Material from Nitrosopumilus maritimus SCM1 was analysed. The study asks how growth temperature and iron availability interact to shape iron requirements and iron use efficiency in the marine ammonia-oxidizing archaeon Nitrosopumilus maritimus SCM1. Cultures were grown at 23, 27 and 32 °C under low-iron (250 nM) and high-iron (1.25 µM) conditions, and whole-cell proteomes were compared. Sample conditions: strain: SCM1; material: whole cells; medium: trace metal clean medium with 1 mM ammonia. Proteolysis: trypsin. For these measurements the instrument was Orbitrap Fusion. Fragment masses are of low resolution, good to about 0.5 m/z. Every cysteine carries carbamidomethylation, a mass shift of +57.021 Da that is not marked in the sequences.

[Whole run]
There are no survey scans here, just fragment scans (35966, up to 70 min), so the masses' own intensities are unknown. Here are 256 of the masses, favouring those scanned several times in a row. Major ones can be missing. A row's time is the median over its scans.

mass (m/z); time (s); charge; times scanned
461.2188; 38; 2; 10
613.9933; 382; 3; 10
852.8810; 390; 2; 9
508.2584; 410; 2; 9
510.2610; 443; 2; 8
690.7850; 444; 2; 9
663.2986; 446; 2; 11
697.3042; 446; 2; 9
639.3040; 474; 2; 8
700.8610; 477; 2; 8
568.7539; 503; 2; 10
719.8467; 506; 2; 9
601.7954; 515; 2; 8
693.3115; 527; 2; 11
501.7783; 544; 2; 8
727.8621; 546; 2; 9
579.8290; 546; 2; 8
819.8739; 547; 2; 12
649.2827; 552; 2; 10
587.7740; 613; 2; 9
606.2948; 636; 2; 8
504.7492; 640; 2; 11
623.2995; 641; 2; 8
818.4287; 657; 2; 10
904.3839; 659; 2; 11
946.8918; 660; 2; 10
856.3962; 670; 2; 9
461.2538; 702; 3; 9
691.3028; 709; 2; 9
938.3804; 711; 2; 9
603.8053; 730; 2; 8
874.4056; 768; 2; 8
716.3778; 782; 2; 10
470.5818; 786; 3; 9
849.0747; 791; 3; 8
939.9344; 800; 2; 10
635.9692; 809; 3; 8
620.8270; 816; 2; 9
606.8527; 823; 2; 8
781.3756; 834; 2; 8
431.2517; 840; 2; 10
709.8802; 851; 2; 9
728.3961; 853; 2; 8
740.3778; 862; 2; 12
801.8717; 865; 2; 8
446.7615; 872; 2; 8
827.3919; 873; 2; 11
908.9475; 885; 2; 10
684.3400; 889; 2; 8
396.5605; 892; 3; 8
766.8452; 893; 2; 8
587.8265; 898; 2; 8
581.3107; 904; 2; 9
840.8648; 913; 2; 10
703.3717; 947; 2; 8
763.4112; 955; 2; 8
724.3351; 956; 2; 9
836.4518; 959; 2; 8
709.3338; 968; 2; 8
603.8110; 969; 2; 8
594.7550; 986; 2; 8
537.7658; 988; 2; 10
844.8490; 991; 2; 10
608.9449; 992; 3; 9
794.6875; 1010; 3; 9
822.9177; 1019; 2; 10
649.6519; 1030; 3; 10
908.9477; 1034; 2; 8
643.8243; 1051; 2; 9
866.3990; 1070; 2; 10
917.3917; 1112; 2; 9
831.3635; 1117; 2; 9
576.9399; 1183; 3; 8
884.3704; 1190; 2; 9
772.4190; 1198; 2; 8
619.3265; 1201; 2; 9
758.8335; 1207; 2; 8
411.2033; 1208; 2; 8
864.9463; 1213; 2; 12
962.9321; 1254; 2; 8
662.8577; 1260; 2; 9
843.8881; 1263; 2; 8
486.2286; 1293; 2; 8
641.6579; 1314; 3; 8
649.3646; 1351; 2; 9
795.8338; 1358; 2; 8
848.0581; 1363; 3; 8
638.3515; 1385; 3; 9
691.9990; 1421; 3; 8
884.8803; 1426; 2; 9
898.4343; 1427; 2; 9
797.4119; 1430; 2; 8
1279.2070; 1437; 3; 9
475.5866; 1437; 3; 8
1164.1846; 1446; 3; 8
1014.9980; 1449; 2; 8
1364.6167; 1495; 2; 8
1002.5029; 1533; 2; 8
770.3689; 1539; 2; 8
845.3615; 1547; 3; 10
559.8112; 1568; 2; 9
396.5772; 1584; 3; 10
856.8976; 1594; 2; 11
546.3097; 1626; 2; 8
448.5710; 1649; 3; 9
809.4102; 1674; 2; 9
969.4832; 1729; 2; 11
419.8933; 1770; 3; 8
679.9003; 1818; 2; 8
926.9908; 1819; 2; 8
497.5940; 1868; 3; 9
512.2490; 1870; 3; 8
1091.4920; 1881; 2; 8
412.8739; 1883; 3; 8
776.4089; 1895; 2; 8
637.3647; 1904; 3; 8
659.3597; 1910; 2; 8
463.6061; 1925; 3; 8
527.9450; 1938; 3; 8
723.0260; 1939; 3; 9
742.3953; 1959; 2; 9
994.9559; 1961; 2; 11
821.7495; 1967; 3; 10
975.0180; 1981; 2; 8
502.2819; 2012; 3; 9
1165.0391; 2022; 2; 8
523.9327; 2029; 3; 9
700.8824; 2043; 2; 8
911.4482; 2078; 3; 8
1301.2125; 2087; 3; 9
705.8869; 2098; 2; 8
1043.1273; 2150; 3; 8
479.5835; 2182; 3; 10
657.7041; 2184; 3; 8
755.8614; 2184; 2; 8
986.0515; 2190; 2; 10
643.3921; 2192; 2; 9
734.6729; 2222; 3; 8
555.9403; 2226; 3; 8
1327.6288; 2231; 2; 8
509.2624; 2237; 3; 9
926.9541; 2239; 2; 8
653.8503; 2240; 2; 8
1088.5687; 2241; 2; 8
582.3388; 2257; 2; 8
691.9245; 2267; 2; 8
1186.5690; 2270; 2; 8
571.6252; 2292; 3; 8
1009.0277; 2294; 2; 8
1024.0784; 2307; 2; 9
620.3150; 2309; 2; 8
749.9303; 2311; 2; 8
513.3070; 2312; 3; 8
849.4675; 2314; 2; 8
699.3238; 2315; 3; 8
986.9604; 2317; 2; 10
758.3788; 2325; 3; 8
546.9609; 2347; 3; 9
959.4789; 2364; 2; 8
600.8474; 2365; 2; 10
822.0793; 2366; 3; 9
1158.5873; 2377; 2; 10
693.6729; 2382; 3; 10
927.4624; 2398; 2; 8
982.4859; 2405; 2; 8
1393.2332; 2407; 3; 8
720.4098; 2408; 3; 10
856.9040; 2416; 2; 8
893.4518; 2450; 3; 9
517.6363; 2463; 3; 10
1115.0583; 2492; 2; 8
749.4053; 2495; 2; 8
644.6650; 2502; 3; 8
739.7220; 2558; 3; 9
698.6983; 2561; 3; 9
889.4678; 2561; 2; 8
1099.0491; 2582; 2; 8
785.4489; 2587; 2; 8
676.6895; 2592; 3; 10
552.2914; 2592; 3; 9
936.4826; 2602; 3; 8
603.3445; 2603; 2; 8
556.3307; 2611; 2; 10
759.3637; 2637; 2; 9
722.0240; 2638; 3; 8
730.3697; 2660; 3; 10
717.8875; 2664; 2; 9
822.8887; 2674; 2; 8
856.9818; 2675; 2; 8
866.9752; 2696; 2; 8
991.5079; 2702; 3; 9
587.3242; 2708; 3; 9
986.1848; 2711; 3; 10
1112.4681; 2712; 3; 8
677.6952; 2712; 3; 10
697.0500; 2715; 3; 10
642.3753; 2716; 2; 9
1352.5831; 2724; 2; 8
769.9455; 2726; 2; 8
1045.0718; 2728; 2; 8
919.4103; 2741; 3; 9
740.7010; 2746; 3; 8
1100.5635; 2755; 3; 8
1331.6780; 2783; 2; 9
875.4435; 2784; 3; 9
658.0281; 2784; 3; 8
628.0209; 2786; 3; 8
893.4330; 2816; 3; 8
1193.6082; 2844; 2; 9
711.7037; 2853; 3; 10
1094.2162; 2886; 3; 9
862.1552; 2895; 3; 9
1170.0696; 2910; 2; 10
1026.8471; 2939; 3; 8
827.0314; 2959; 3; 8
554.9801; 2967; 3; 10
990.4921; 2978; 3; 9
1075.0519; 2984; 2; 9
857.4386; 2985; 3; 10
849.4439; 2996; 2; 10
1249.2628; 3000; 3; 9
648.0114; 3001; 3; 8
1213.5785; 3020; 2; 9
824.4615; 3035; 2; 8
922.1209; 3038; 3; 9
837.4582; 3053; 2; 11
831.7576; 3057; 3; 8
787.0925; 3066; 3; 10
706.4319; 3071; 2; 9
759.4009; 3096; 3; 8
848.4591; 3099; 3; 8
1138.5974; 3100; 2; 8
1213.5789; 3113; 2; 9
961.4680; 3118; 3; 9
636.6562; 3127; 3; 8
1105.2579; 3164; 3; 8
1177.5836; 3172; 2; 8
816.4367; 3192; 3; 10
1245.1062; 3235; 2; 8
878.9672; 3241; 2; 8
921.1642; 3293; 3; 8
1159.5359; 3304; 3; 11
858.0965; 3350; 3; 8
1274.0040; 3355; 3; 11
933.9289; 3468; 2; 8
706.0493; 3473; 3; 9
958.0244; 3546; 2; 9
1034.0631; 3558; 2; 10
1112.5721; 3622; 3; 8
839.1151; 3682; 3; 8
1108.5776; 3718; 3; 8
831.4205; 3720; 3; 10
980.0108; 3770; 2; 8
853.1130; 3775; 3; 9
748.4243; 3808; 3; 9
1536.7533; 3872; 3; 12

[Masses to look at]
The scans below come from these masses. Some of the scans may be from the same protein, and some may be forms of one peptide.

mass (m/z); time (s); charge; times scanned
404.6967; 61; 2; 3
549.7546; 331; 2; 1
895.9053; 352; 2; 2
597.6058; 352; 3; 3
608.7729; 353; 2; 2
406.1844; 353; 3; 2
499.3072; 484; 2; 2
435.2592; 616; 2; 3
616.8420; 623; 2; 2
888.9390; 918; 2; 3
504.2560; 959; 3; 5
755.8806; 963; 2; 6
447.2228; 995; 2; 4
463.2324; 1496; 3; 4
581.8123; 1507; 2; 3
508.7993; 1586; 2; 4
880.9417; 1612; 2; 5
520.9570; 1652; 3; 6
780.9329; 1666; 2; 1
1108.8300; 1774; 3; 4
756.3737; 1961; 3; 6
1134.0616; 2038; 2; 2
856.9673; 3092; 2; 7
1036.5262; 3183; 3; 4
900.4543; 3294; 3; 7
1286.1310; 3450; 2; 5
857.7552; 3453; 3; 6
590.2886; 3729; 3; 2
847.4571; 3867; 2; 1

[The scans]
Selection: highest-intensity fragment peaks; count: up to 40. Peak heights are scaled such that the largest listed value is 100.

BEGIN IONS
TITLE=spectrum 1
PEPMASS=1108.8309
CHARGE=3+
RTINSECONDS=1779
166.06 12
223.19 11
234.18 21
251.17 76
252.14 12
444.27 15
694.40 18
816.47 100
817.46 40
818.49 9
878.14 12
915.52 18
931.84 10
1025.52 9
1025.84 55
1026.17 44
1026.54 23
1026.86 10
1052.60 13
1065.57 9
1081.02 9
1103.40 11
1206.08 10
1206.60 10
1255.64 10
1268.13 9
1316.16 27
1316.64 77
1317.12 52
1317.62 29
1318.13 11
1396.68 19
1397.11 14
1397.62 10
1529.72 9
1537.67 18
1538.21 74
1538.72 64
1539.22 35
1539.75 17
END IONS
Match: LHPSVCPPYNADFDGDEMNLHVPQSEEAR (0.90)
From: Multifunctional fusion protein (rpo1C, A9A460)
Annotation: 816.47 is y7 | 251.17 is b2 | 1025.84 is y27(3+) | 817.46 is y7 13C | 1316.16 is y23(2+) | 234.18 is b2-NH3 | 694.40 is b6 | 1537.67 is y27(2+) | 915.52 is y8 | 1539.75 is y13 | 1052.60 is y9 | 878.14 is y23(3+) | 223.19 is a2

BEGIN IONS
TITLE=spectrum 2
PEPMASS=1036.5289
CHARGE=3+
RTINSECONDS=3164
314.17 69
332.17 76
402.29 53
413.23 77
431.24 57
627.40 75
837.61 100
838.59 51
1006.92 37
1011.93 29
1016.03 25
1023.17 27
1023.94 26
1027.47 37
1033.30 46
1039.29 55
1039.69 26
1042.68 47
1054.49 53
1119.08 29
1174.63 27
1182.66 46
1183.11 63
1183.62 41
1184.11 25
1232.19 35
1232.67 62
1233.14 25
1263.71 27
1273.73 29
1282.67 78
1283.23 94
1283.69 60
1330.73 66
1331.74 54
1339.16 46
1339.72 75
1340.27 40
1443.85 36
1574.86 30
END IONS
Match: DDTVLTVQEFSNLAMLGGYTDPLPKPGTK (0.90)
From: Multifunctional fusion protein (rpo1C, A9A460)
Annotation: 837.61 is y8 | 1282.67 is y24(2+) | 413.23 is b4-H2O | 332.17 is b3 | 627.40 is y6 | 314.17 is b3-H2O or y6(2+) | 1330.73 is y13 | 431.24 is b4 | 1331.74 is y13 13C | 402.29 is y4 | 1054.49 is y20(2+) | 838.59 is y8 13C | 1182.66 is y22(2+) | 1339.16 is y25(2+) | 1443.85 is y14 | 1232.19 is y23(2+) | 1574.86 is y15 | 1273.73 is y12

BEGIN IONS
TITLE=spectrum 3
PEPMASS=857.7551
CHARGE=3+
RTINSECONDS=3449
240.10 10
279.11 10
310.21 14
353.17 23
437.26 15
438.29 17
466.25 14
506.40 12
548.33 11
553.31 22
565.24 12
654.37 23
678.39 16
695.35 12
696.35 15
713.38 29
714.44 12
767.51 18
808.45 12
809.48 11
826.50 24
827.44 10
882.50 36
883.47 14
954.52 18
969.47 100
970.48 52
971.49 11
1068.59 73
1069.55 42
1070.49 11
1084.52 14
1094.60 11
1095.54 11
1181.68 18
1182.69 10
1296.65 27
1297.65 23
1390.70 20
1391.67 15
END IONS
Match: QQILDDIQGTYDIVSDLTDQYK (0.99)
From: Multifunctional fusion protein (rpo1C, A9A460)
Annotation: 969.47 is y8 | 1068.59 is y9 | 970.48 is y8 13C | 1069.55 is y9 13C | 882.50 is y7 | 713.38 is b6 | 1296.65 is y11 | 826.50 is b7 | 353.17 is b3-NH3 | 1297.65 is y11 13C | 654.37 is y5 | 553.31 is y4 | 1390.70 is b12 | 954.52 is b8 | 767.51 is y6 | 1181.68 is y10 | 438.29 is y3 | 1391.67 is b12 13C | 883.47 is y7 13C | 466.25 is b4-NH3 | 310.21 is y2 | 506.40 is b9(2+) | 808.45 is b7-H2O | 695.35 is b6-H2O | 714.44 is b6 13C | 1094.60 is b10-H2O | 240.10 is b2-NH3 | 827.44 is b7 13C | 1182.69 is y10 13C

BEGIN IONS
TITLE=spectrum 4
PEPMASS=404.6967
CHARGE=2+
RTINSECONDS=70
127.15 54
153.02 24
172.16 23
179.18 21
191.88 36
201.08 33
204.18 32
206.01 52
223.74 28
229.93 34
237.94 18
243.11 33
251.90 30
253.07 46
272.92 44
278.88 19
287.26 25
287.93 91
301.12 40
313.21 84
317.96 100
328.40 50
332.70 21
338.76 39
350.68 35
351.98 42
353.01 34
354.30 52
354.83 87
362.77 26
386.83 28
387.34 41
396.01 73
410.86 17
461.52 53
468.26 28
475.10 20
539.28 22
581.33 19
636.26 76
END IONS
Match: DGPAYTGK (0.99)
From: Multifunctional fusion protein (rpo1C, A9A460)
Annotation: 636.26 is y6 | 396.01 is prec-H2O(2+) | 204.18 is y2 | 251.90 is b3-H2O | 468.26 is y4 | 287.26 is y3-H2O | 539.28 is y5

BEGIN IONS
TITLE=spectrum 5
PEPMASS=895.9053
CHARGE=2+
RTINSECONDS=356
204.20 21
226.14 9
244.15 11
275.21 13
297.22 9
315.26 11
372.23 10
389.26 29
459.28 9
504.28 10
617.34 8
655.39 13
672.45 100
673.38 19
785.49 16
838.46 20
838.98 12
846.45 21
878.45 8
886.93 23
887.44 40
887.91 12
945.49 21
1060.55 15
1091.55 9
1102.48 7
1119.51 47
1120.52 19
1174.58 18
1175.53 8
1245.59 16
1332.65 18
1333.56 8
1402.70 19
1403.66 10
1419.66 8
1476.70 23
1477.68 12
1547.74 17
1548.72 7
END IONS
Match: DKAGSSANDCLPADNAGK (0.99)
From: Multifunctional fusion protein (rpo1C, A9A460)
Annotation: 672.45 is y7 | 1119.51 is b11 | 389.26 is y4 | 1476.70 is y15 | 886.93 is prec-H2O(2+) | 945.49 is y9 | 204.20 is y2 | 846.45 is b9 | 838.46 is y17(2+) | 1402.70 is b14 | 673.38 is y7 13C | 1120.52 is b11 13C | 1174.58 is y11 | 1332.65 is y13 | 1547.74 is y16 | 1245.59 is y12 | 785.49 is y8 | 1060.55 is y10 | 655.39 is y7-NH3 | 275.21 is y3 | 1477.68 is y15 13C | 244.15 is b2 | 315.26 is b3 | 504.28 is y5 | 372.23 is b4 | 1403.66 is b14 13C | 226.14 is b2-H2O | 297.22 is b3-H2O | 459.28 is b5 | 1091.55 is a11 | 1419.66 is y14 | 1175.53 is y11 13C | 1333.56 is y13 13C | 617.34 is b7 | 1102.48 is b11-NH3 | 1548.72 is y16 13C

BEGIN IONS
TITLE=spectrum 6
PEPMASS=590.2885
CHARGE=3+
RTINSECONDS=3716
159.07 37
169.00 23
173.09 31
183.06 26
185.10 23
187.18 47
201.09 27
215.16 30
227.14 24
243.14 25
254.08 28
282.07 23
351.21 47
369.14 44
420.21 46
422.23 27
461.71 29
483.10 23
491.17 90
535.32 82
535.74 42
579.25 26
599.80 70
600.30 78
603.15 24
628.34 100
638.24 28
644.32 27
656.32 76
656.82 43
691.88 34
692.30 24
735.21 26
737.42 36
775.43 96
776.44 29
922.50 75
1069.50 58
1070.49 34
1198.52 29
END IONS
Match: EGLSALEFFFHAMGGR (0.99)
From: Multifunctional fusion protein (rpo1C, A9A460)
Annotation: 628.34 is y6 | 775.43 is y7 | 491.17 is y5 | 535.32 is y9(2+) | 656.32 is y11(2+) | 922.50 is y8 | 599.80 is y10(2+) | 1069.50 is y9 | 187.18 is b2 | 420.21 is y4 | 159.07 is a2 | 1070.49 is y9 13C | 691.88 is y12(2+) | 215.16 is y2-NH3 | 776.44 is y7 13C | 1198.52 is y10 | 461.71 is y8(2+) or y12(3+) | 735.21 is y13(2+) | 282.07 is b3-H2O | 169.00 is b2-H2O

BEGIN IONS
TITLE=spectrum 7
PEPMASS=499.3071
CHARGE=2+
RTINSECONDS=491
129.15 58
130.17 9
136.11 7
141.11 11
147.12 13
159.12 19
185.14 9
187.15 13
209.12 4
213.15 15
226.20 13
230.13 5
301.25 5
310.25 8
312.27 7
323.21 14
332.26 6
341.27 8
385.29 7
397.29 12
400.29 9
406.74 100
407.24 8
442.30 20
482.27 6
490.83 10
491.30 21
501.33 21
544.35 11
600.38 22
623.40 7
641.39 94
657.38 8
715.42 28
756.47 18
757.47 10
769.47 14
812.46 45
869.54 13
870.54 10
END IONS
Match: KLVINGPEK (0.90)
From: Multifunctional fusion protein (rpo1C, A9A460)
Annotation: 129.15 is y1-H2O | 756.47 is y7 | 323.21 is b3-H2O | 869.54 is y8 | 147.12 is y1 | 544.35 is y5 | 757.47 is y7 13C | 657.38 is y6 | 341.27 is b3

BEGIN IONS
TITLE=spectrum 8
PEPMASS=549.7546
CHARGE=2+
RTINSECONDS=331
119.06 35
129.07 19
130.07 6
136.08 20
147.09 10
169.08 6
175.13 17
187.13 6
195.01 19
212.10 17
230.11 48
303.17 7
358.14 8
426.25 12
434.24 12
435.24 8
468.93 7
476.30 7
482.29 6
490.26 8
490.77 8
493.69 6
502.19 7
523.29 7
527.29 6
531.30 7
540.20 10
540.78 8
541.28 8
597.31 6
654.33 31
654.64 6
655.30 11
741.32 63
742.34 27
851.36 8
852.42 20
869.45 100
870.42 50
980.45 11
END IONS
Match: TQQSGYMQR (0.99)
From: Multifunctional fusion protein (rpo1C, A9A460)
Annotation: 869.45 is y7 | 741.32 is y6 | 870.42 is y7 13C | 230.11 is b2 | 654.33 is y5 | 742.34 is y6 13C | 136.08 is immonium Y | 852.42 is y7-NH3 | 175.13 is y1 | 212.10 is b2-H2O | 434.24 is y3 | 426.25 is y7-H2O(2+) | 980.45 is y8-NH3 | 851.36 is y7-H2O | 358.14 is b3 | 540.78 is prec-H2O(2+) | 490.26 is y8-H2O(2+) | 303.17 is y2 | 502.19 is b5 | 597.31 is y4

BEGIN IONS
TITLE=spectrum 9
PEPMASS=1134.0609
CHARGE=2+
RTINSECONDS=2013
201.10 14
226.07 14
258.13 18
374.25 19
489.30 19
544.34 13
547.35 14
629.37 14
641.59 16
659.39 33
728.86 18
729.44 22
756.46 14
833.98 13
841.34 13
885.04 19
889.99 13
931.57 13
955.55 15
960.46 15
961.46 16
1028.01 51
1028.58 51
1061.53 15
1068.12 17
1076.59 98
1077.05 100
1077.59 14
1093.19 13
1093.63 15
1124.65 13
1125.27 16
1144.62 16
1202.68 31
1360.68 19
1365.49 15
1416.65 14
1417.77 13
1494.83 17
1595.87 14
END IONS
Match: DPHGHIVQFLYGEDGIDVQK (0.90)
From: Multifunctional fusion protein (rpo1C, A9A460)
Annotation: 1076.59 is y19(2+) | 1028.01 is y18(2+) | 659.39 is y6 | 489.30 is y4 | 374.25 is y3 | 258.13 is y2-NH3 | 1494.83 is y13-NH3 | 1125.27 is prec-H2O(2+) | 1144.62 is b10 | 960.46 is y9 | 629.37 is a6 | 756.46 is b7 or y13(2+) | 889.99 is b16(2+) | 544.34 is b5

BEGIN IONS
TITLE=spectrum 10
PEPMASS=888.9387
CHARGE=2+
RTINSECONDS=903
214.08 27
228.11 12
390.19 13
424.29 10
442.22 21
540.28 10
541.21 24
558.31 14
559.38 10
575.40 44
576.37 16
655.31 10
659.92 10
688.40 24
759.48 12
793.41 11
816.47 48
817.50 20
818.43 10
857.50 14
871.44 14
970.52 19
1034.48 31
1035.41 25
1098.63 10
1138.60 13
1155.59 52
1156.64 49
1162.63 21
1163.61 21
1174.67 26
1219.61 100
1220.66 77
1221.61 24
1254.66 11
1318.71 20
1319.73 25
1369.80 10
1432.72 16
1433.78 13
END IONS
Match: GSSLNVGQM[Oxidation]AGALGQQSR (0.99)
From: Multifunctional fusion protein (rpo1C, A9A460)
Annotation: 1219.61 is y12 | 1220.66 is y12 13C | 816.47 is y8 | 575.40 is y5 | 1034.48 is y10 | 214.08 is b3-H2O | 1035.41 is y10 13C | 541.21 is b6-NH3 | 688.40 is y6 | 442.22 is b5-NH3 | 1162.63 is y11 | 1318.71 is y13 | 817.50 is y8 13C | 1432.72 is y14 | 576.37 is y5 13C | 558.31 is b6 | 390.19 is y3 | 1433.78 is y14 13C | 759.48 is y7 | 659.92 is y13(2+) | 540.28 is b6-H2O

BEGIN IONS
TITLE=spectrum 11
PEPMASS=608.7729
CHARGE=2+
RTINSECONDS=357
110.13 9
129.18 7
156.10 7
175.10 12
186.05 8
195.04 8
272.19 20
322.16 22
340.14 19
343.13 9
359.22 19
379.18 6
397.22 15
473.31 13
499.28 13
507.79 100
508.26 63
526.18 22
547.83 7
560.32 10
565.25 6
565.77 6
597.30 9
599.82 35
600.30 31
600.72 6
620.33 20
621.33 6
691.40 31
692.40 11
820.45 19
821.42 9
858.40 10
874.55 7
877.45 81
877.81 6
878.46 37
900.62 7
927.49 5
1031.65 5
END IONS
Match: SDHGEAFNPSR (0.99)
From: Multifunctional fusion protein (rpo1C, A9A460)
Annotation: 507.79 is y9(2+) | 877.45 is y8 | 599.82 is prec-H2O(2+) | 691.40 is y6 | 526.18 is b5 | 322.16 is b3-H2O | 620.33 is y5 | 820.45 is y7 | 359.22 is y3 | 340.14 is b3 | 397.22 is b4 | 473.31 is y4 | 175.10 is a2 or y1 | 692.40 is y6 13C | 858.40 is b8 | 821.42 is y7 13C | 110.13 is immonium H | 597.30 is b6 | 186.05 is b2-NH3 | 621.33 is y5 13C | 565.25 is y10(2+) | 379.18 is b4-H2O | 927.49 is a9

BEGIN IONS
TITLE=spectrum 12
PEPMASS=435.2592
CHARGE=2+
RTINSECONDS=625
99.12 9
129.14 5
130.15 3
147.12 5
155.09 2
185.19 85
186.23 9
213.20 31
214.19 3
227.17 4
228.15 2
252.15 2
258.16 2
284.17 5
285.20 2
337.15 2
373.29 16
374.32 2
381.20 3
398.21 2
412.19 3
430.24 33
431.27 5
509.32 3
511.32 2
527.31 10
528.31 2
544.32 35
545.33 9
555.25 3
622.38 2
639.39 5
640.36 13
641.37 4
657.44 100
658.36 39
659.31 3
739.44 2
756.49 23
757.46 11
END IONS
Against scan 7, the neutral mass is about 128.10 Da lighter. Shared peaks include that scan's y1, y5, y6 and y7. Moved by the same mass: scan 7's b3 to 213.20 (b2 here).
Match: LVINGPEK (0.99)
From: Multifunctional fusion protein (rpo1C, A9A460)
Annotation: 657.44 is y6 | 185.19 is a2 | 658.36 is y6 13C | 544.32 is y5 | 430.24 is y4 | 213.20 is b2 | 756.49 is y7 | 373.29 is y3 | 640.36 is y6-NH3 | 757.46 is y7 13C | 527.31 is y5-NH3 | 545.33 is y5 13C | 147.12 is y1 | 431.27 is y4 13C | 129.14 is y1-H2O | 639.39 is y6-H2O | 641.37 is y6-NH3 13C | 528.31 is y5-NH3 13C | 258.16 is y2-H2O | 374.32 is y3 13C | 739.44 is y7-NH3

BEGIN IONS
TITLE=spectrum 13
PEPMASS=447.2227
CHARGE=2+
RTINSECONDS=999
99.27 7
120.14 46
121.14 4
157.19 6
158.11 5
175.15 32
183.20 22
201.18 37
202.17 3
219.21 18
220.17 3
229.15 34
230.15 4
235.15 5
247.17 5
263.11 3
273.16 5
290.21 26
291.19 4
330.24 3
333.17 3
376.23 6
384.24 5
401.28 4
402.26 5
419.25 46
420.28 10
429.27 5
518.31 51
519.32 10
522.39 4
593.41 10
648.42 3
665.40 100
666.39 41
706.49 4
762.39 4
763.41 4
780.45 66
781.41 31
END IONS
Match: LDFVEDR (0.99)
From: Multifunctional fusion protein (rpo1C, A9A460)
Annotation: 665.40 is y5 | 780.45 is y6 | 518.31 is y4 | 419.25 is y3 | 120.14 is immonium F | 666.39 is y5 13C | 201.18 is a2 | 229.15 is b2 | 175.15 is y1 | 781.41 is y6 13C | 290.21 is y2 | 519.32 is y4 13C | 420.28 is y3 13C | 157.19 is y1-H2O | 376.23 is b3 | 402.26 is y3-NH3 | 273.16 is y2-NH3 | 401.28 is y3-H2O | 763.41 is y6-NH3 | 762.39 is y6-H2O | 333.17 is y5(2+) | 648.42 is y5-NH3

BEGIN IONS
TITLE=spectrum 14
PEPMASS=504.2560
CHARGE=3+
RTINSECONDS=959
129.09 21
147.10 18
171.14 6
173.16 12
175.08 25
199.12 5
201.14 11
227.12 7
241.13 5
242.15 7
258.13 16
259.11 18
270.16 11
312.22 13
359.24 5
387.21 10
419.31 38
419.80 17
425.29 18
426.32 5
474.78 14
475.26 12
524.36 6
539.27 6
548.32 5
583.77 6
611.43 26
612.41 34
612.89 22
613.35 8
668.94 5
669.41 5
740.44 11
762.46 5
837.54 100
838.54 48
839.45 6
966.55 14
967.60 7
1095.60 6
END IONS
Match: SSIGAEEPESVLHR (0.99)
From: Multifunctional fusion protein (rpo1C, A9A460)
Annotation: 837.54 is y7 | 838.54 is y7 13C | 419.31 is y7(2+) | 612.41 is y11(2+) | 611.43 is y5 | 175.08 is b2 or y1 | 147.10 is a2 | 425.29 is y3 | 966.55 is y8 | 474.78 is y8-H2O(2+) | 312.22 is y2 | 173.16 is b4(2+) | 270.16 is b3-H2O | 740.44 is y6 | 967.60 is y8 13C | 1095.60 is y9 | 524.36 is y4 | 539.27 is y9-H2O(2+) | 583.77 is y10(2+) | 426.32 is y3 13C | 548.32 is y9(2+)

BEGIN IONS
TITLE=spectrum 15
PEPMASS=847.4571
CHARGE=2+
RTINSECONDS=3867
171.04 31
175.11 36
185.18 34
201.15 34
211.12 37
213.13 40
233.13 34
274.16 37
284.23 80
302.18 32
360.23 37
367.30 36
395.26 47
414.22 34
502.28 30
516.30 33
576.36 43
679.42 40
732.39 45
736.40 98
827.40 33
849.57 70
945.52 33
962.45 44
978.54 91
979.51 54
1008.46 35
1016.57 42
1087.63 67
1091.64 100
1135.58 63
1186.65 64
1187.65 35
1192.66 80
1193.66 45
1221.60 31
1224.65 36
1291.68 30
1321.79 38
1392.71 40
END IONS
Match: STIAETLEIGYLVER (0.99)
From: Multifunctional fusion protein (rpo1C, A9A460)
Annotation: 1091.64 is y9 | 736.40 is y6 | 978.54 is y8 | 1192.66 is y10 | 284.23 is b3-H2O | 849.57 is y7 | 979.51 is y8 13C | 1193.66 is y10 13C | 679.42 is y5 | 1392.71 is y12 | 1321.79 is y11 | 274.16 is a3 | 175.11 is y1 | 827.40 is b8-H2O | 516.30 is y4 | 302.18 is b3 | 171.04 is b2-H2O | 1291.68 is b12 | 502.28 is b5

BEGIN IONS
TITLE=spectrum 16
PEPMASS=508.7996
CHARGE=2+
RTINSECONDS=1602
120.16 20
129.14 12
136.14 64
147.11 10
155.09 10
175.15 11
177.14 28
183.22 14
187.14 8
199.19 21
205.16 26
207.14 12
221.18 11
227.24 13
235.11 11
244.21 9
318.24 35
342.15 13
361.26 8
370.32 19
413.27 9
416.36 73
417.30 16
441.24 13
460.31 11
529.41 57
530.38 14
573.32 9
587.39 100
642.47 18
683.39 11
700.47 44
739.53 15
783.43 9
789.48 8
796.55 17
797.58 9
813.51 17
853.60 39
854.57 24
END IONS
Match: YGGPIIGALR (0.99)
From: Multifunctional fusion protein (rpo1C, A9A460)
Annotation: 416.36 is y4 | 529.41 is y5 | 853.60 is y9 | 854.57 is y9 13C | 370.32 is y7(2+) | 642.47 is y6 | 796.55 is y8 | 417.30 is y4 13C | 739.53 is y7 | 530.38 is y5 13C | 221.18 is b2 | 460.31 is a5 | 175.15 is y1 | 797.58 is y8 13C

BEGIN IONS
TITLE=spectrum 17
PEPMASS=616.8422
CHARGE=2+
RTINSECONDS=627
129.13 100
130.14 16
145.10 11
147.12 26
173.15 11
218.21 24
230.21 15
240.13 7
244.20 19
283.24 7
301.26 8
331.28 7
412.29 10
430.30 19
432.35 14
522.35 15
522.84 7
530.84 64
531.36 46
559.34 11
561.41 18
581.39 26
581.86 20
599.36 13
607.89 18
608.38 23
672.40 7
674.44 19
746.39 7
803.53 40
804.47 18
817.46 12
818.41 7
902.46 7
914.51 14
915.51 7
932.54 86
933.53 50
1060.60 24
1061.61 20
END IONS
Match: ATKEEIETLAK (0.99)
From: Multifunctional fusion protein (rpo1C, A9A460)
Annotation: 129.13 is y1-H2O | 932.54 is y8 | 530.84 is y9(2+) | 933.53 is y8 13C | 803.53 is y7 | 581.39 is y10(2+) | 147.12 is y1 | 1060.60 is y9 | 218.21 is y2 | 1061.61 is y9 13C | 674.44 is y6 | 430.30 is b4 | 804.47 is y7 13C | 607.89 is prec-H2O(2+) | 561.41 is y5 | 432.35 is y4 | 914.51 is y8-H2O | 145.10 is a2 | 173.15 is b2 | 559.34 is b5 | 412.29 is b4-H2O | 301.26 is b3 | 283.24 is b3-H2O | 331.28 is y3 | 672.40 is b6 | 902.46 is b8

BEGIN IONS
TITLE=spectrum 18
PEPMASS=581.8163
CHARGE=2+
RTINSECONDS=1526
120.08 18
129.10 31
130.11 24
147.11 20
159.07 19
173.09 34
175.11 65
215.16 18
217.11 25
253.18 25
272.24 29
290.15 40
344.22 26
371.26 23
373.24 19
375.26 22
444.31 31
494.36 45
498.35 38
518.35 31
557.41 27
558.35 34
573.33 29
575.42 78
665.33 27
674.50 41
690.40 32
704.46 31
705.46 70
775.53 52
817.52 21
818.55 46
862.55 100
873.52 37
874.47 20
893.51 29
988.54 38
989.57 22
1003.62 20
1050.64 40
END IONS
Relative to scan 13, the neutral mass is about 269.19 Da heavier. Recurring here: scan 13's y1, y2, y4 and y5. Moved by the same mass: that scan's b2 to 498.35 (b4 here).
Match: IRLDFVEDR (0.99)
From: Multifunctional fusion protein (rpo1C, A9A460)
Annotation: 175.11 is y1 | 290.15 is y2 | 498.35 is b4 | 988.54 is b8 | 873.52 is b7 | 518.35 is y4 | 272.24 is y2-H2O | 893.51 is y7 | 665.33 is y5 | 253.18 is b2-NH3 | 989.57 is b8 13C | 874.47 is b7 13C | 120.08 is immonium F

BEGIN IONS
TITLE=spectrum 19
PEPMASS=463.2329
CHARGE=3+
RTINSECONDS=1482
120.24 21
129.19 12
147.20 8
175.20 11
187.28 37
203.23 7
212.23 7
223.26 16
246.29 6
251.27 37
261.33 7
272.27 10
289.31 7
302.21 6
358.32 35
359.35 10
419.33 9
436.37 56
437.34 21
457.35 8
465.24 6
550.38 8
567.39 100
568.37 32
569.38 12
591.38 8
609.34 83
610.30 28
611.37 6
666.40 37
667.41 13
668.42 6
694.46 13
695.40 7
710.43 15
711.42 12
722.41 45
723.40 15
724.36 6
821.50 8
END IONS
Match: HLADGDIVMFNR (0.99)
From: Multifunctional fusion protein (rpo1C, A9A460)
Annotation: 567.39 is y4 | 609.34 is b6 | 436.37 is y3 | 722.41 is b7 | 666.40 is y5 | 251.27 is b2 | 568.37 is y4 13C | 610.30 is b6 13C | 120.24 is immonium F | 223.26 is a2 | 723.40 is b7 13C | 667.41 is y5 13C | 175.20 is y1 | 272.27 is y2-NH3 | 419.33 is b4-H2O or y3-NH3 | 821.50 is b8 | 591.38 is b6-H2O | 457.35 is prec-H2O(3+) | 289.31 is y2

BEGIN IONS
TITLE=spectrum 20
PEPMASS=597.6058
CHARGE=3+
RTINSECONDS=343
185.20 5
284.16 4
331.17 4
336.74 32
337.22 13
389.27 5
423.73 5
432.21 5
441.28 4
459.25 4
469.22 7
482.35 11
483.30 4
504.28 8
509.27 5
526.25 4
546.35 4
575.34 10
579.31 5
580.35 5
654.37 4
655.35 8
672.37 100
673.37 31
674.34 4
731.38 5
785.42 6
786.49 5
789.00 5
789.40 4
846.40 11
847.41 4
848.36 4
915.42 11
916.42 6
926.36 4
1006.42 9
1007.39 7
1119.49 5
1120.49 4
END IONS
Same neutral mass as scan 5, in a different charge state and at about the same time. Shared peaks include scan 5's b5, b9, b11, y4, y5, y7 and y8.
Match: DKAGSSANDCLPADNAGK (0.99)
From: Multifunctional fusion protein (rpo1C, A9A460)
Annotation: 672.37 is y7 | 336.74 is y7(2+) | 673.37 is y7 13C | 846.40 is b9 | 575.34 is y6 | 1006.42 is b10 | 504.28 is y5 | 655.35 is y7-NH3 | 1007.39 is b10 13C | 785.42 is y8 | 389.27 is y4 | 1119.49 is b11 | 423.73 is b9(2+) | 731.38 is b8 | 441.28 is b5-H2O | 459.25 is b5 | 654.37 is y7-H2O | 847.41 is b9 13C | 546.35 is b6 | 1120.49 is b11 13C

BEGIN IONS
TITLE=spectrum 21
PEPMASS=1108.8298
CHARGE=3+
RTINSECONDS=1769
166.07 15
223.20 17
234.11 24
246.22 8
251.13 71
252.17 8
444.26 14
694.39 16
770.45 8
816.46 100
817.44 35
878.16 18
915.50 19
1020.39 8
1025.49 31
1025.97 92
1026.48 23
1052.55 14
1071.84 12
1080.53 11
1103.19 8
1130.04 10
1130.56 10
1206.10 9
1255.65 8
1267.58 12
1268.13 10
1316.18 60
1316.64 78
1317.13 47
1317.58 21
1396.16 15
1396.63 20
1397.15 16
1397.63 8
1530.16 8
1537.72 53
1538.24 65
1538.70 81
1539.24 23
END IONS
The same precursor as scan 1 and at about the same time. Shared peaks include that scan's b6, y7, y8, y9, y23(2+), y23(3+), y27(2+) and y27(3+).
Match: LHPSVCPPYNADFDGDEMNLHVPQSEEAR (0.90)
From: Multifunctional fusion protein (rpo1C, A9A460)
Annotation: 816.46 is y7 | 251.13 is b2 | 1316.18 is y23(2+) | 1537.72 is y27(2+) | 817.44 is y7 13C | 1025.49 is y27(3+) | 915.50 is y8 | 878.16 is y23(3+) | 223.20 is a2 | 694.39 is b6 | 1396.16 is y24(2+) | 1052.55 is y9 | 1267.58 is y22(2+) | 1080.53 is y19(2+) or b19(2+) | 770.45 is y13(2+) | 1103.19 is prec-H2O(3+) | 246.22 is y2

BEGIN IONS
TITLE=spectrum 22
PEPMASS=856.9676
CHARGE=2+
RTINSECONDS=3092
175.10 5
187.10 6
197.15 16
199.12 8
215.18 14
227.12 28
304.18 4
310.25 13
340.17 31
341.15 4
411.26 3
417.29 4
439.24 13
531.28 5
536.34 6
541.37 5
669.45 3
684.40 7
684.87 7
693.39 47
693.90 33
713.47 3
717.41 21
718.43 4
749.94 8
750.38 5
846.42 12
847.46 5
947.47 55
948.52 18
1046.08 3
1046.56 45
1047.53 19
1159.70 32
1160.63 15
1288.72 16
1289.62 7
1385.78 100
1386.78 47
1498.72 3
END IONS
Match: LTIPEIVTEWNIER (0.99)
From: Multifunctional fusion protein (rpo1C, A9A460)
Annotation: 1385.78 is y11 | 947.47 is y7 | 693.39 is y11(2+) | 1386.78 is y11 13C | 1046.56 is y8 | 1159.70 is y9 | 717.41 is y5 | 1047.53 is y8 13C | 948.52 is y7 13C | 1288.72 is y10 | 197.15 is b2-H2O | 1160.63 is y9 13C | 215.18 is b2 | 310.25 is b3-H2O | 846.42 is y6 | 749.94 is y12(2+) | 684.40 is y11-H2O(2+) | 1289.62 is y10 13C | 536.34 is b5-H2O | 187.10 is a2 | 847.46 is y6 13C | 531.28 is y4 | 175.10 is y1 | 718.43 is y5 13C | 304.18 is y2 | 417.29 is y3 | 1498.72 is y12

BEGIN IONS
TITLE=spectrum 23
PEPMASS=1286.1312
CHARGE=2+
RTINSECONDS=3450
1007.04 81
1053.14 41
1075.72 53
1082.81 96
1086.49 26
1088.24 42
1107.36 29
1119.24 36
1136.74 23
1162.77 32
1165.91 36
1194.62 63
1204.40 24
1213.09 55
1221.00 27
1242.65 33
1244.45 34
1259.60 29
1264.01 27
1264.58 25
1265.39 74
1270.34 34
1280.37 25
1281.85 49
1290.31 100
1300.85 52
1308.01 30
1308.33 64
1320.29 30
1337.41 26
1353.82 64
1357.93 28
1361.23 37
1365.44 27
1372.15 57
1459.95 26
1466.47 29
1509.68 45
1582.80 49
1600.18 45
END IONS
Match: QQILDDIQGTYDIVSDLTDQYK (0.60); or something unlisted (0.40)
From: Multifunctional fusion protein (rpo1C, A9A460), if the peptide is right
Annotation: nothing assigned

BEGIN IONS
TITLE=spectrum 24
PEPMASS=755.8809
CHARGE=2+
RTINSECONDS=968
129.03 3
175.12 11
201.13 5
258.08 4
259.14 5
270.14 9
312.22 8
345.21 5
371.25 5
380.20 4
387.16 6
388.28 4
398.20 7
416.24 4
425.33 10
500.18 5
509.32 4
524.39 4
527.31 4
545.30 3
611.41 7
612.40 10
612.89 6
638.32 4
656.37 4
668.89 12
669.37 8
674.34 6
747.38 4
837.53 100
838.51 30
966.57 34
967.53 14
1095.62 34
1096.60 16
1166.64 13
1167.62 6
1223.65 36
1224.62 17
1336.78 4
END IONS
The same neutral mass as scan 14, at another charge and at about the same time. The peaks in common include scan 14's y2, y3, y4, y5, y7, y8, y9 and y11(2+).
Match: SSIGAEEPESVLHR (0.99)
From: Multifunctional fusion protein (rpo1C, A9A460)
Annotation: 837.53 is y7 | 1223.65 is y11 | 1095.62 is y9 | 966.57 is y8 | 838.51 is y7 13C | 1224.62 is y11 13C | 1096.60 is y9 13C | 967.53 is y8 13C | 1166.64 is y10 | 668.89 is y12(2+) or b13(2+) | 175.12 is b2 or y1 | 612.40 is y11(2+) | 425.33 is y3 | 270.14 is b3-H2O | 312.22 is y2 | 398.20 is b5-H2O | 611.41 is y5 | 1167.62 is y10 13C | 674.34 is b7 | 345.21 is b4 | 656.37 is b7-H2O | 524.39 is y4 | 416.24 is b5 | 527.31 is b6-H2O | 545.30 is b6

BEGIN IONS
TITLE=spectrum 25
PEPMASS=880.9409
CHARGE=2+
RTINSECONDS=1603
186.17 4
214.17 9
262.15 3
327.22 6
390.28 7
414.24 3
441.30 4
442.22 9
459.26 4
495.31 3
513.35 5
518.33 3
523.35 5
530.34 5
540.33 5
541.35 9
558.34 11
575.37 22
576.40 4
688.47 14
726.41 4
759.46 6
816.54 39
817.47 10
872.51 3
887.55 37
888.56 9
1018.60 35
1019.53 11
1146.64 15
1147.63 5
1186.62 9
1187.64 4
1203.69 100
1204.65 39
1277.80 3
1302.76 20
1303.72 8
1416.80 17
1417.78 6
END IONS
Relative to scan 10, the neutral mass is about 16.00 Da lighter. Shared peaks include that scan's b6, y3, y5, y6, y7 and y8. Moved by the same mass: that scan's y10 to 1018.60, y11 to 1146.64, y12 to 1203.69, y13 to 1302.76, y14 to 1416.80.
Match: GSSLNVGQMAGALGQQSR (0.99)
From: Multifunctional fusion protein (rpo1C, A9A460)
Annotation: 1203.69 is y12 | 816.54 is y8 | 1204.65 is y12 13C | 887.55 is y9 | 1018.60 is y10 | 575.37 is y5 | 1302.76 is y13 | 1416.80 is y14 | 1146.64 is y11 | 688.47 is y6 | 558.34 is b6 | 1019.53 is y10 13C | 817.47 is y8 13C | 541.35 is b6-NH3 | 214.17 is b3-H2O | 442.22 is b5-NH3 | 888.56 is y9 13C | 1186.62 is b13 | 1303.72 is y13 13C | 390.28 is y3 | 1417.78 is y14 13C | 759.46 is y7 | 327.22 is b4-H2O | 540.33 is b6-H2O | 530.34 is a6 | 1147.63 is y11 13C | 576.40 is y5 13C | 441.30 is b5-H2O | 459.26 is b5 | 726.41 is b8-NH3 | 1187.64 is b13 13C | 262.15 is y2 | 518.33 is y4

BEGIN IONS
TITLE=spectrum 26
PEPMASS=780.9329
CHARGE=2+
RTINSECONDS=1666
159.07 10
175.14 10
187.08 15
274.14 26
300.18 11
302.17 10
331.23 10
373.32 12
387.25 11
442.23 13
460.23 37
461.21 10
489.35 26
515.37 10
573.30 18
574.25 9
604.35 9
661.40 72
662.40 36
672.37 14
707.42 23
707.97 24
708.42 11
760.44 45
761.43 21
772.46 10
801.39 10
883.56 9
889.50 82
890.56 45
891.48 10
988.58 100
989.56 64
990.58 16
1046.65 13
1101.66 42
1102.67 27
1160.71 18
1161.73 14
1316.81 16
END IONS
Match: FPGVNYIVRPDGVK (0.99)
From: Multifunctional fusion protein (rpo1C, A9A460)
Annotation: 661.40 is b6-NH3 | 662.40 is b6-NH3 13C | 274.14 is a3 | 707.42 is y13(2+) | 1160.71 is y10 | 1316.81 is y12 | 1161.73 is y10 13C | 1046.65 is y9 or b9 | 373.32 is a4 | 515.37 is y5 or b5 | 302.17 is b3 | 883.56 is y8

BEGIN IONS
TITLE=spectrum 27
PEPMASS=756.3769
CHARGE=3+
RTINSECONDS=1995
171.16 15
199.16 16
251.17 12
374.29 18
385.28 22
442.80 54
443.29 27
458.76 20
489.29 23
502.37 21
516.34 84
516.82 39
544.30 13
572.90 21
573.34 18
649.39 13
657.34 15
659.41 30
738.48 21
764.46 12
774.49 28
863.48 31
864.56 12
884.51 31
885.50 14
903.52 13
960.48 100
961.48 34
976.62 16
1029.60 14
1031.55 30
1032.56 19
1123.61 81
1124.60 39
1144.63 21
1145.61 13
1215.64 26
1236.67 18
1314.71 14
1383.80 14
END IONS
The same neutral mass as scan 9, at another charge and at about the same time. Recurring here: that scan's b5, b10, y3, y4, y6 and y9.
Match: DPHGHIVQFLYGEDGIDVQK (0.99)
From: Multifunctional fusion protein (rpo1C, A9A460)
Annotation: 960.48 is y9 | 516.34 is b9(2+) | 1123.61 is y10 | 442.80 is b8(2+) | 1124.60 is y10 13C | 961.48 is y9 13C | 884.51 is b8 | 659.41 is y6 | 1031.55 is b9 | 774.49 is y7 | 489.29 is y4 | 1144.63 is b10 | 738.48 is b13-H2O(2+) or b7-H2O | 572.90 is b10(2+) | 1032.56 is b9 13C | 1236.67 is y11 | 374.29 is y3 | 657.34 is b6 | 1383.80 is y12 | 544.30 is b5 | 1145.61 is b10 13C | 903.52 is y8

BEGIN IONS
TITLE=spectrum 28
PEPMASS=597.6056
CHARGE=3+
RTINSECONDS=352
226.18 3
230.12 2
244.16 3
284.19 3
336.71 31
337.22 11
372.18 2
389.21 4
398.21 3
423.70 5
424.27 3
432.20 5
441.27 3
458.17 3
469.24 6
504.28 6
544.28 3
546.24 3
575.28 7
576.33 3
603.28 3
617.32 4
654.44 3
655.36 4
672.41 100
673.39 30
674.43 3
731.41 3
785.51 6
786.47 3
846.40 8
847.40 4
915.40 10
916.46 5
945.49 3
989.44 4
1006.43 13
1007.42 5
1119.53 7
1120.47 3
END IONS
The same precursor as scan 20 and at about the same time. Recurring here: that scan's b9(2+), b10, b11, y4, y5, y6, y7 and y7(2+).
Match: DKAGSSANDCLPADNAGK (0.99)
From: Multifunctional fusion protein (rpo1C, A9A460)
Annotation: 672.41 is y7 | 336.71 is y7(2+) | 673.39 is y7 13C | 1006.43 is b10 | 846.40 is b9 | 1119.53 is b11 | 575.28 is y6 | 504.28 is y5 | 423.70 is b9(2+) | 1007.42 is b10 13C | 655.36 is y7-NH3 | 617.32 is b7 | 389.21 is y4 | 989.44 is b10-NH3 | 847.40 is b9 13C | 1120.47 is b11 13C | 244.16 is b2 | 731.41 is b8 | 226.18 is b2-H2O | 945.49 is y9 | 654.44 is y7-H2O | 546.24 is b6 | 441.27 is b5-H2O | 230.12 is b5(2+)

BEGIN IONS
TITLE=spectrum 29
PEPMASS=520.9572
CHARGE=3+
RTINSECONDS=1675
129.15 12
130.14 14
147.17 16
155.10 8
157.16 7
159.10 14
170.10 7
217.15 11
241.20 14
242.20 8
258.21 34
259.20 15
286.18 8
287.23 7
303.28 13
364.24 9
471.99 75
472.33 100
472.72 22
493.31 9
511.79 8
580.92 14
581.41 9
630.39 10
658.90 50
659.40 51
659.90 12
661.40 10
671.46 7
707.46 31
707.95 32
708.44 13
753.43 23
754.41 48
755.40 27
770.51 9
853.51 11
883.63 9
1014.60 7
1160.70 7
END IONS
Same neutral mass as scan 26, in a different charge state and at about the same time. The peaks in common include that scan's y8, y10 and y13(2+).
Match: FPGVNYIVRPDGVK (0.99)
From: Multifunctional fusion protein (rpo1C, A9A460)
Annotation: 472.33 is y13(3+) | 658.90 is y12(2+) | 258.21 is y5(2+) or b5(2+) | 707.46 is y13(2+) | 753.43 is y7-NH3 | 147.17 is y1 | 580.92 is y10(2+) | 130.14 is y1-NH3 | 303.28 is y3 | 129.15 is y1-H2O | 217.15 is a2 | 661.40 is b6-NH3 | 883.63 is y8 | 770.51 is y7 | 286.18 is y3-NH3 | 671.46 is y6 | 1160.70 is y10

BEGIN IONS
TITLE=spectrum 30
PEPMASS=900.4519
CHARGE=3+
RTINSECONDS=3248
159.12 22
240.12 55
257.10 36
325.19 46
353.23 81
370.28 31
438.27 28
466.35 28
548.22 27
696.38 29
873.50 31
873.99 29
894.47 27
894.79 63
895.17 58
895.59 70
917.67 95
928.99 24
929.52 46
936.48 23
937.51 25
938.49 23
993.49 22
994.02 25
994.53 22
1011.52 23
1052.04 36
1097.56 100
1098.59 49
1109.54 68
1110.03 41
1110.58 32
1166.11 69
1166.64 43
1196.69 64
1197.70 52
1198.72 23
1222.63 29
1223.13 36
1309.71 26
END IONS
Compared with scan 3, this peptide measures about 128.09 Da heavier. Shifted by that mass: scan 3's y2 to 438.27 (y3 here), y6 to 895.59 (y7 here), y8 to 1097.56 (y9 here), y9 to 1196.69 (y10 here), y10 to 1309.71 (y11 here).
Match: QQILDDIQGTYDIVSDLTDQYKK (0.99)
From: Multifunctional fusion protein (rpo1C, A9A460)
Annotation: 1097.56 is y9 | 353.23 is b3-NH3 | 895.59 is y7 | 1196.69 is y10 | 894.79 is prec-H2O(3+) | 240.12 is b2-NH3 | 1197.70 is y10 13C | 1098.59 is y9 13C | 257.10 is b2 | 873.50 is y15(2+) | 370.28 is b3 | 438.27 is y3 | 466.35 is b4-NH3 | 548.22 is y4-H2O | 1309.71 is y11 | 994.02 is y17(2+) | 937.51 is y16(2+) or b8-NH3 | 1011.52 is b9 | 936.48 is b8-H2O | 993.49 is y8-NH3 or b9-H2O

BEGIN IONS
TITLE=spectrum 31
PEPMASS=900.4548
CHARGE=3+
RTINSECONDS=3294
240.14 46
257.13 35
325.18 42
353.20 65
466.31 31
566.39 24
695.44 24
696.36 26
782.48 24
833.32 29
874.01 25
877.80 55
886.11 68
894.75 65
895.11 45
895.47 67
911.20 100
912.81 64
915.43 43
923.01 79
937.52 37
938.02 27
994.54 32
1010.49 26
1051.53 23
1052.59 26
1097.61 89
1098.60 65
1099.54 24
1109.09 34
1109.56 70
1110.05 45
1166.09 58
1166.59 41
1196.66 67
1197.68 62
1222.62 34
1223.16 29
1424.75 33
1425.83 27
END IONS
The same precursor as scan 30. Shared peaks include that scan's b2, y7, y9 and y10.
Match: QQILDDIQGTYDIVSDLTDQYKK (0.99)
From: Multifunctional fusion protein (rpo1C, A9A460)
Annotation: 1097.61 is y9 | 1196.66 is y10 | 895.47 is y7 | 894.75 is prec-H2O(3+) | 353.20 is b3-NH3 | 1098.60 is y9 13C | 1197.68 is y10 13C | 240.14 is b2-NH3 | 937.52 is y16(2+) | 257.13 is b2 | 1109.09 is y19(2+) | 1424.75 is y12 | 466.31 is b4-NH3 | 1425.83 is y12 13C | 1010.49 is y8 | 566.39 is y4 | 695.44 is b6-H2O or y18-H2O(3+) | 782.48 is y6 | 1051.53 is y18(2+)

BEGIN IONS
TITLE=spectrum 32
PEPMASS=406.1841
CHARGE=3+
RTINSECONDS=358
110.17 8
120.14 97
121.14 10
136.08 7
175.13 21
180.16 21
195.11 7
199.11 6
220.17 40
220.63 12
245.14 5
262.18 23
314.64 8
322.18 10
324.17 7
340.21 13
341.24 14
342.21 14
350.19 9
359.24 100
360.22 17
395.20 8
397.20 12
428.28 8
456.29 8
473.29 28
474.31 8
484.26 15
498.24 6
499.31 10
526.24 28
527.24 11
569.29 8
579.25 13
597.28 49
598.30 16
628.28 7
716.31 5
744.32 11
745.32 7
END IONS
Same neutral mass as scan 11, in a different charge state and at about the same time. Shared peaks include scan 11's b3, b4, b5, b6, y3 and y4.
Match: SDHGEAFNPSR (0.99)
From: Multifunctional fusion protein (rpo1C, A9A460)
Annotation: 359.24 is y3 | 120.14 is immonium F | 597.28 is b6 | 526.24 is b5 | 473.29 is y4 | 262.18 is y2 | 175.13 is y1 | 180.16 is y3(2+) | 360.22 is y3 13C | 598.30 is b6 13C | 342.21 is y3-NH3 | 341.24 is y3-H2O | 340.21 is b3 | 579.25 is b6-H2O | 397.20 is b4 | 744.32 is b7 | 527.24 is b5 13C | 322.18 is b3-H2O | 456.29 is y4-NH3 | 110.17 is immonium H | 474.31 is y4 13C | 199.11 is b4(2+) | 245.14 is y2-NH3

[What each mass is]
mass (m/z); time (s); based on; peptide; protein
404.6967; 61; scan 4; DGPAYTGK; rpo1C
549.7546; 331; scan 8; TQQSGYMQR; rpo1C
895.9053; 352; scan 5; DKAGSSANDCLPADNAGK; rpo1C
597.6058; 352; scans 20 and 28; DKAGSSANDCLPADNAGK; rpo1C
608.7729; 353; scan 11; SDHGEAFNPSR; rpo1C
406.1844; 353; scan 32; SDHGEAFNPSR; rpo1C
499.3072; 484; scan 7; KLVINGPEK; rpo1C
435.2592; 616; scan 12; LVINGPEK; rpo1C
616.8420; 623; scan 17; ATKEEIETLAK; rpo1C
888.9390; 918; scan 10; GSSLNVGQM[Oxidation]AGALGQQSR; rpo1C
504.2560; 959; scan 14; SSIGAEEPESVLHR; rpo1C
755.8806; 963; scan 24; SSIGAEEPESVLHR; rpo1C
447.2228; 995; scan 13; LDFVEDR; rpo1C
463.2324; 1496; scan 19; HLADGDIVMFNR; rpo1C
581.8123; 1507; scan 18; IRLDFVEDR; rpo1C
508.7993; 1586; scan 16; YGGPIIGALR; rpo1C
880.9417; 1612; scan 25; GSSLNVGQMAGALGQQSR; rpo1C
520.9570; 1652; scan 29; FPGVNYIVRPDGVK; rpo1C
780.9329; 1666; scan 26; FPGVNYIVRPDGVK; rpo1C
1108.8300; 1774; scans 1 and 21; LHPSVCPPYNADFDGDEMNLHVPQSEEAR; rpo1C
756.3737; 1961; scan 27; DPHGHIVQFLYGEDGIDVQK; rpo1C
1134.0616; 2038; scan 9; DPHGHIVQFLYGEDGIDVQK; rpo1C
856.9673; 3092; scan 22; LTIPEIVTEWNIER; rpo1C
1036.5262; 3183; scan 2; DDTVLTVQEFSNLAMLGGYTDPLPKPGTK; rpo1C
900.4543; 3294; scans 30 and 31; QQILDDIQGTYDIVSDLTDQYKK; rpo1C
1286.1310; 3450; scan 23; QQILDDIQGTYDIVSDLTDQYK (uncertain); rpo1C, if the peptide is right
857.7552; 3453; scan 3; QQILDDIQGTYDIVSDLTDQYK; rpo1C
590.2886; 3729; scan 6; EGLSALEFFFHAMGGR; rpo1C
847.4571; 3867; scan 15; STIAETLEIGYLVER; rpo1C

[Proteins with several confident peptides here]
- Scans 1, 2, 3, 4, 5, 6, 7, 8, 9, 10, 11, 12, 13, 14, 15, 16, 17, 18, 19, 20, 21, 22, 24, 25, 26, 27, 28, 29, 30, 31 and 32: 22 peptides of Multifunctional fusion protein (rpo1C, A9A460). These scans cover residues 350-363, 366-424, 448-476, 494-503, 515-543, 546-553, 598-611, 656-678, 706-723, 732-749, 785-800, 810-818, 837-867 and 881-891 of its 1263 residues. Scan 23 may belong here too.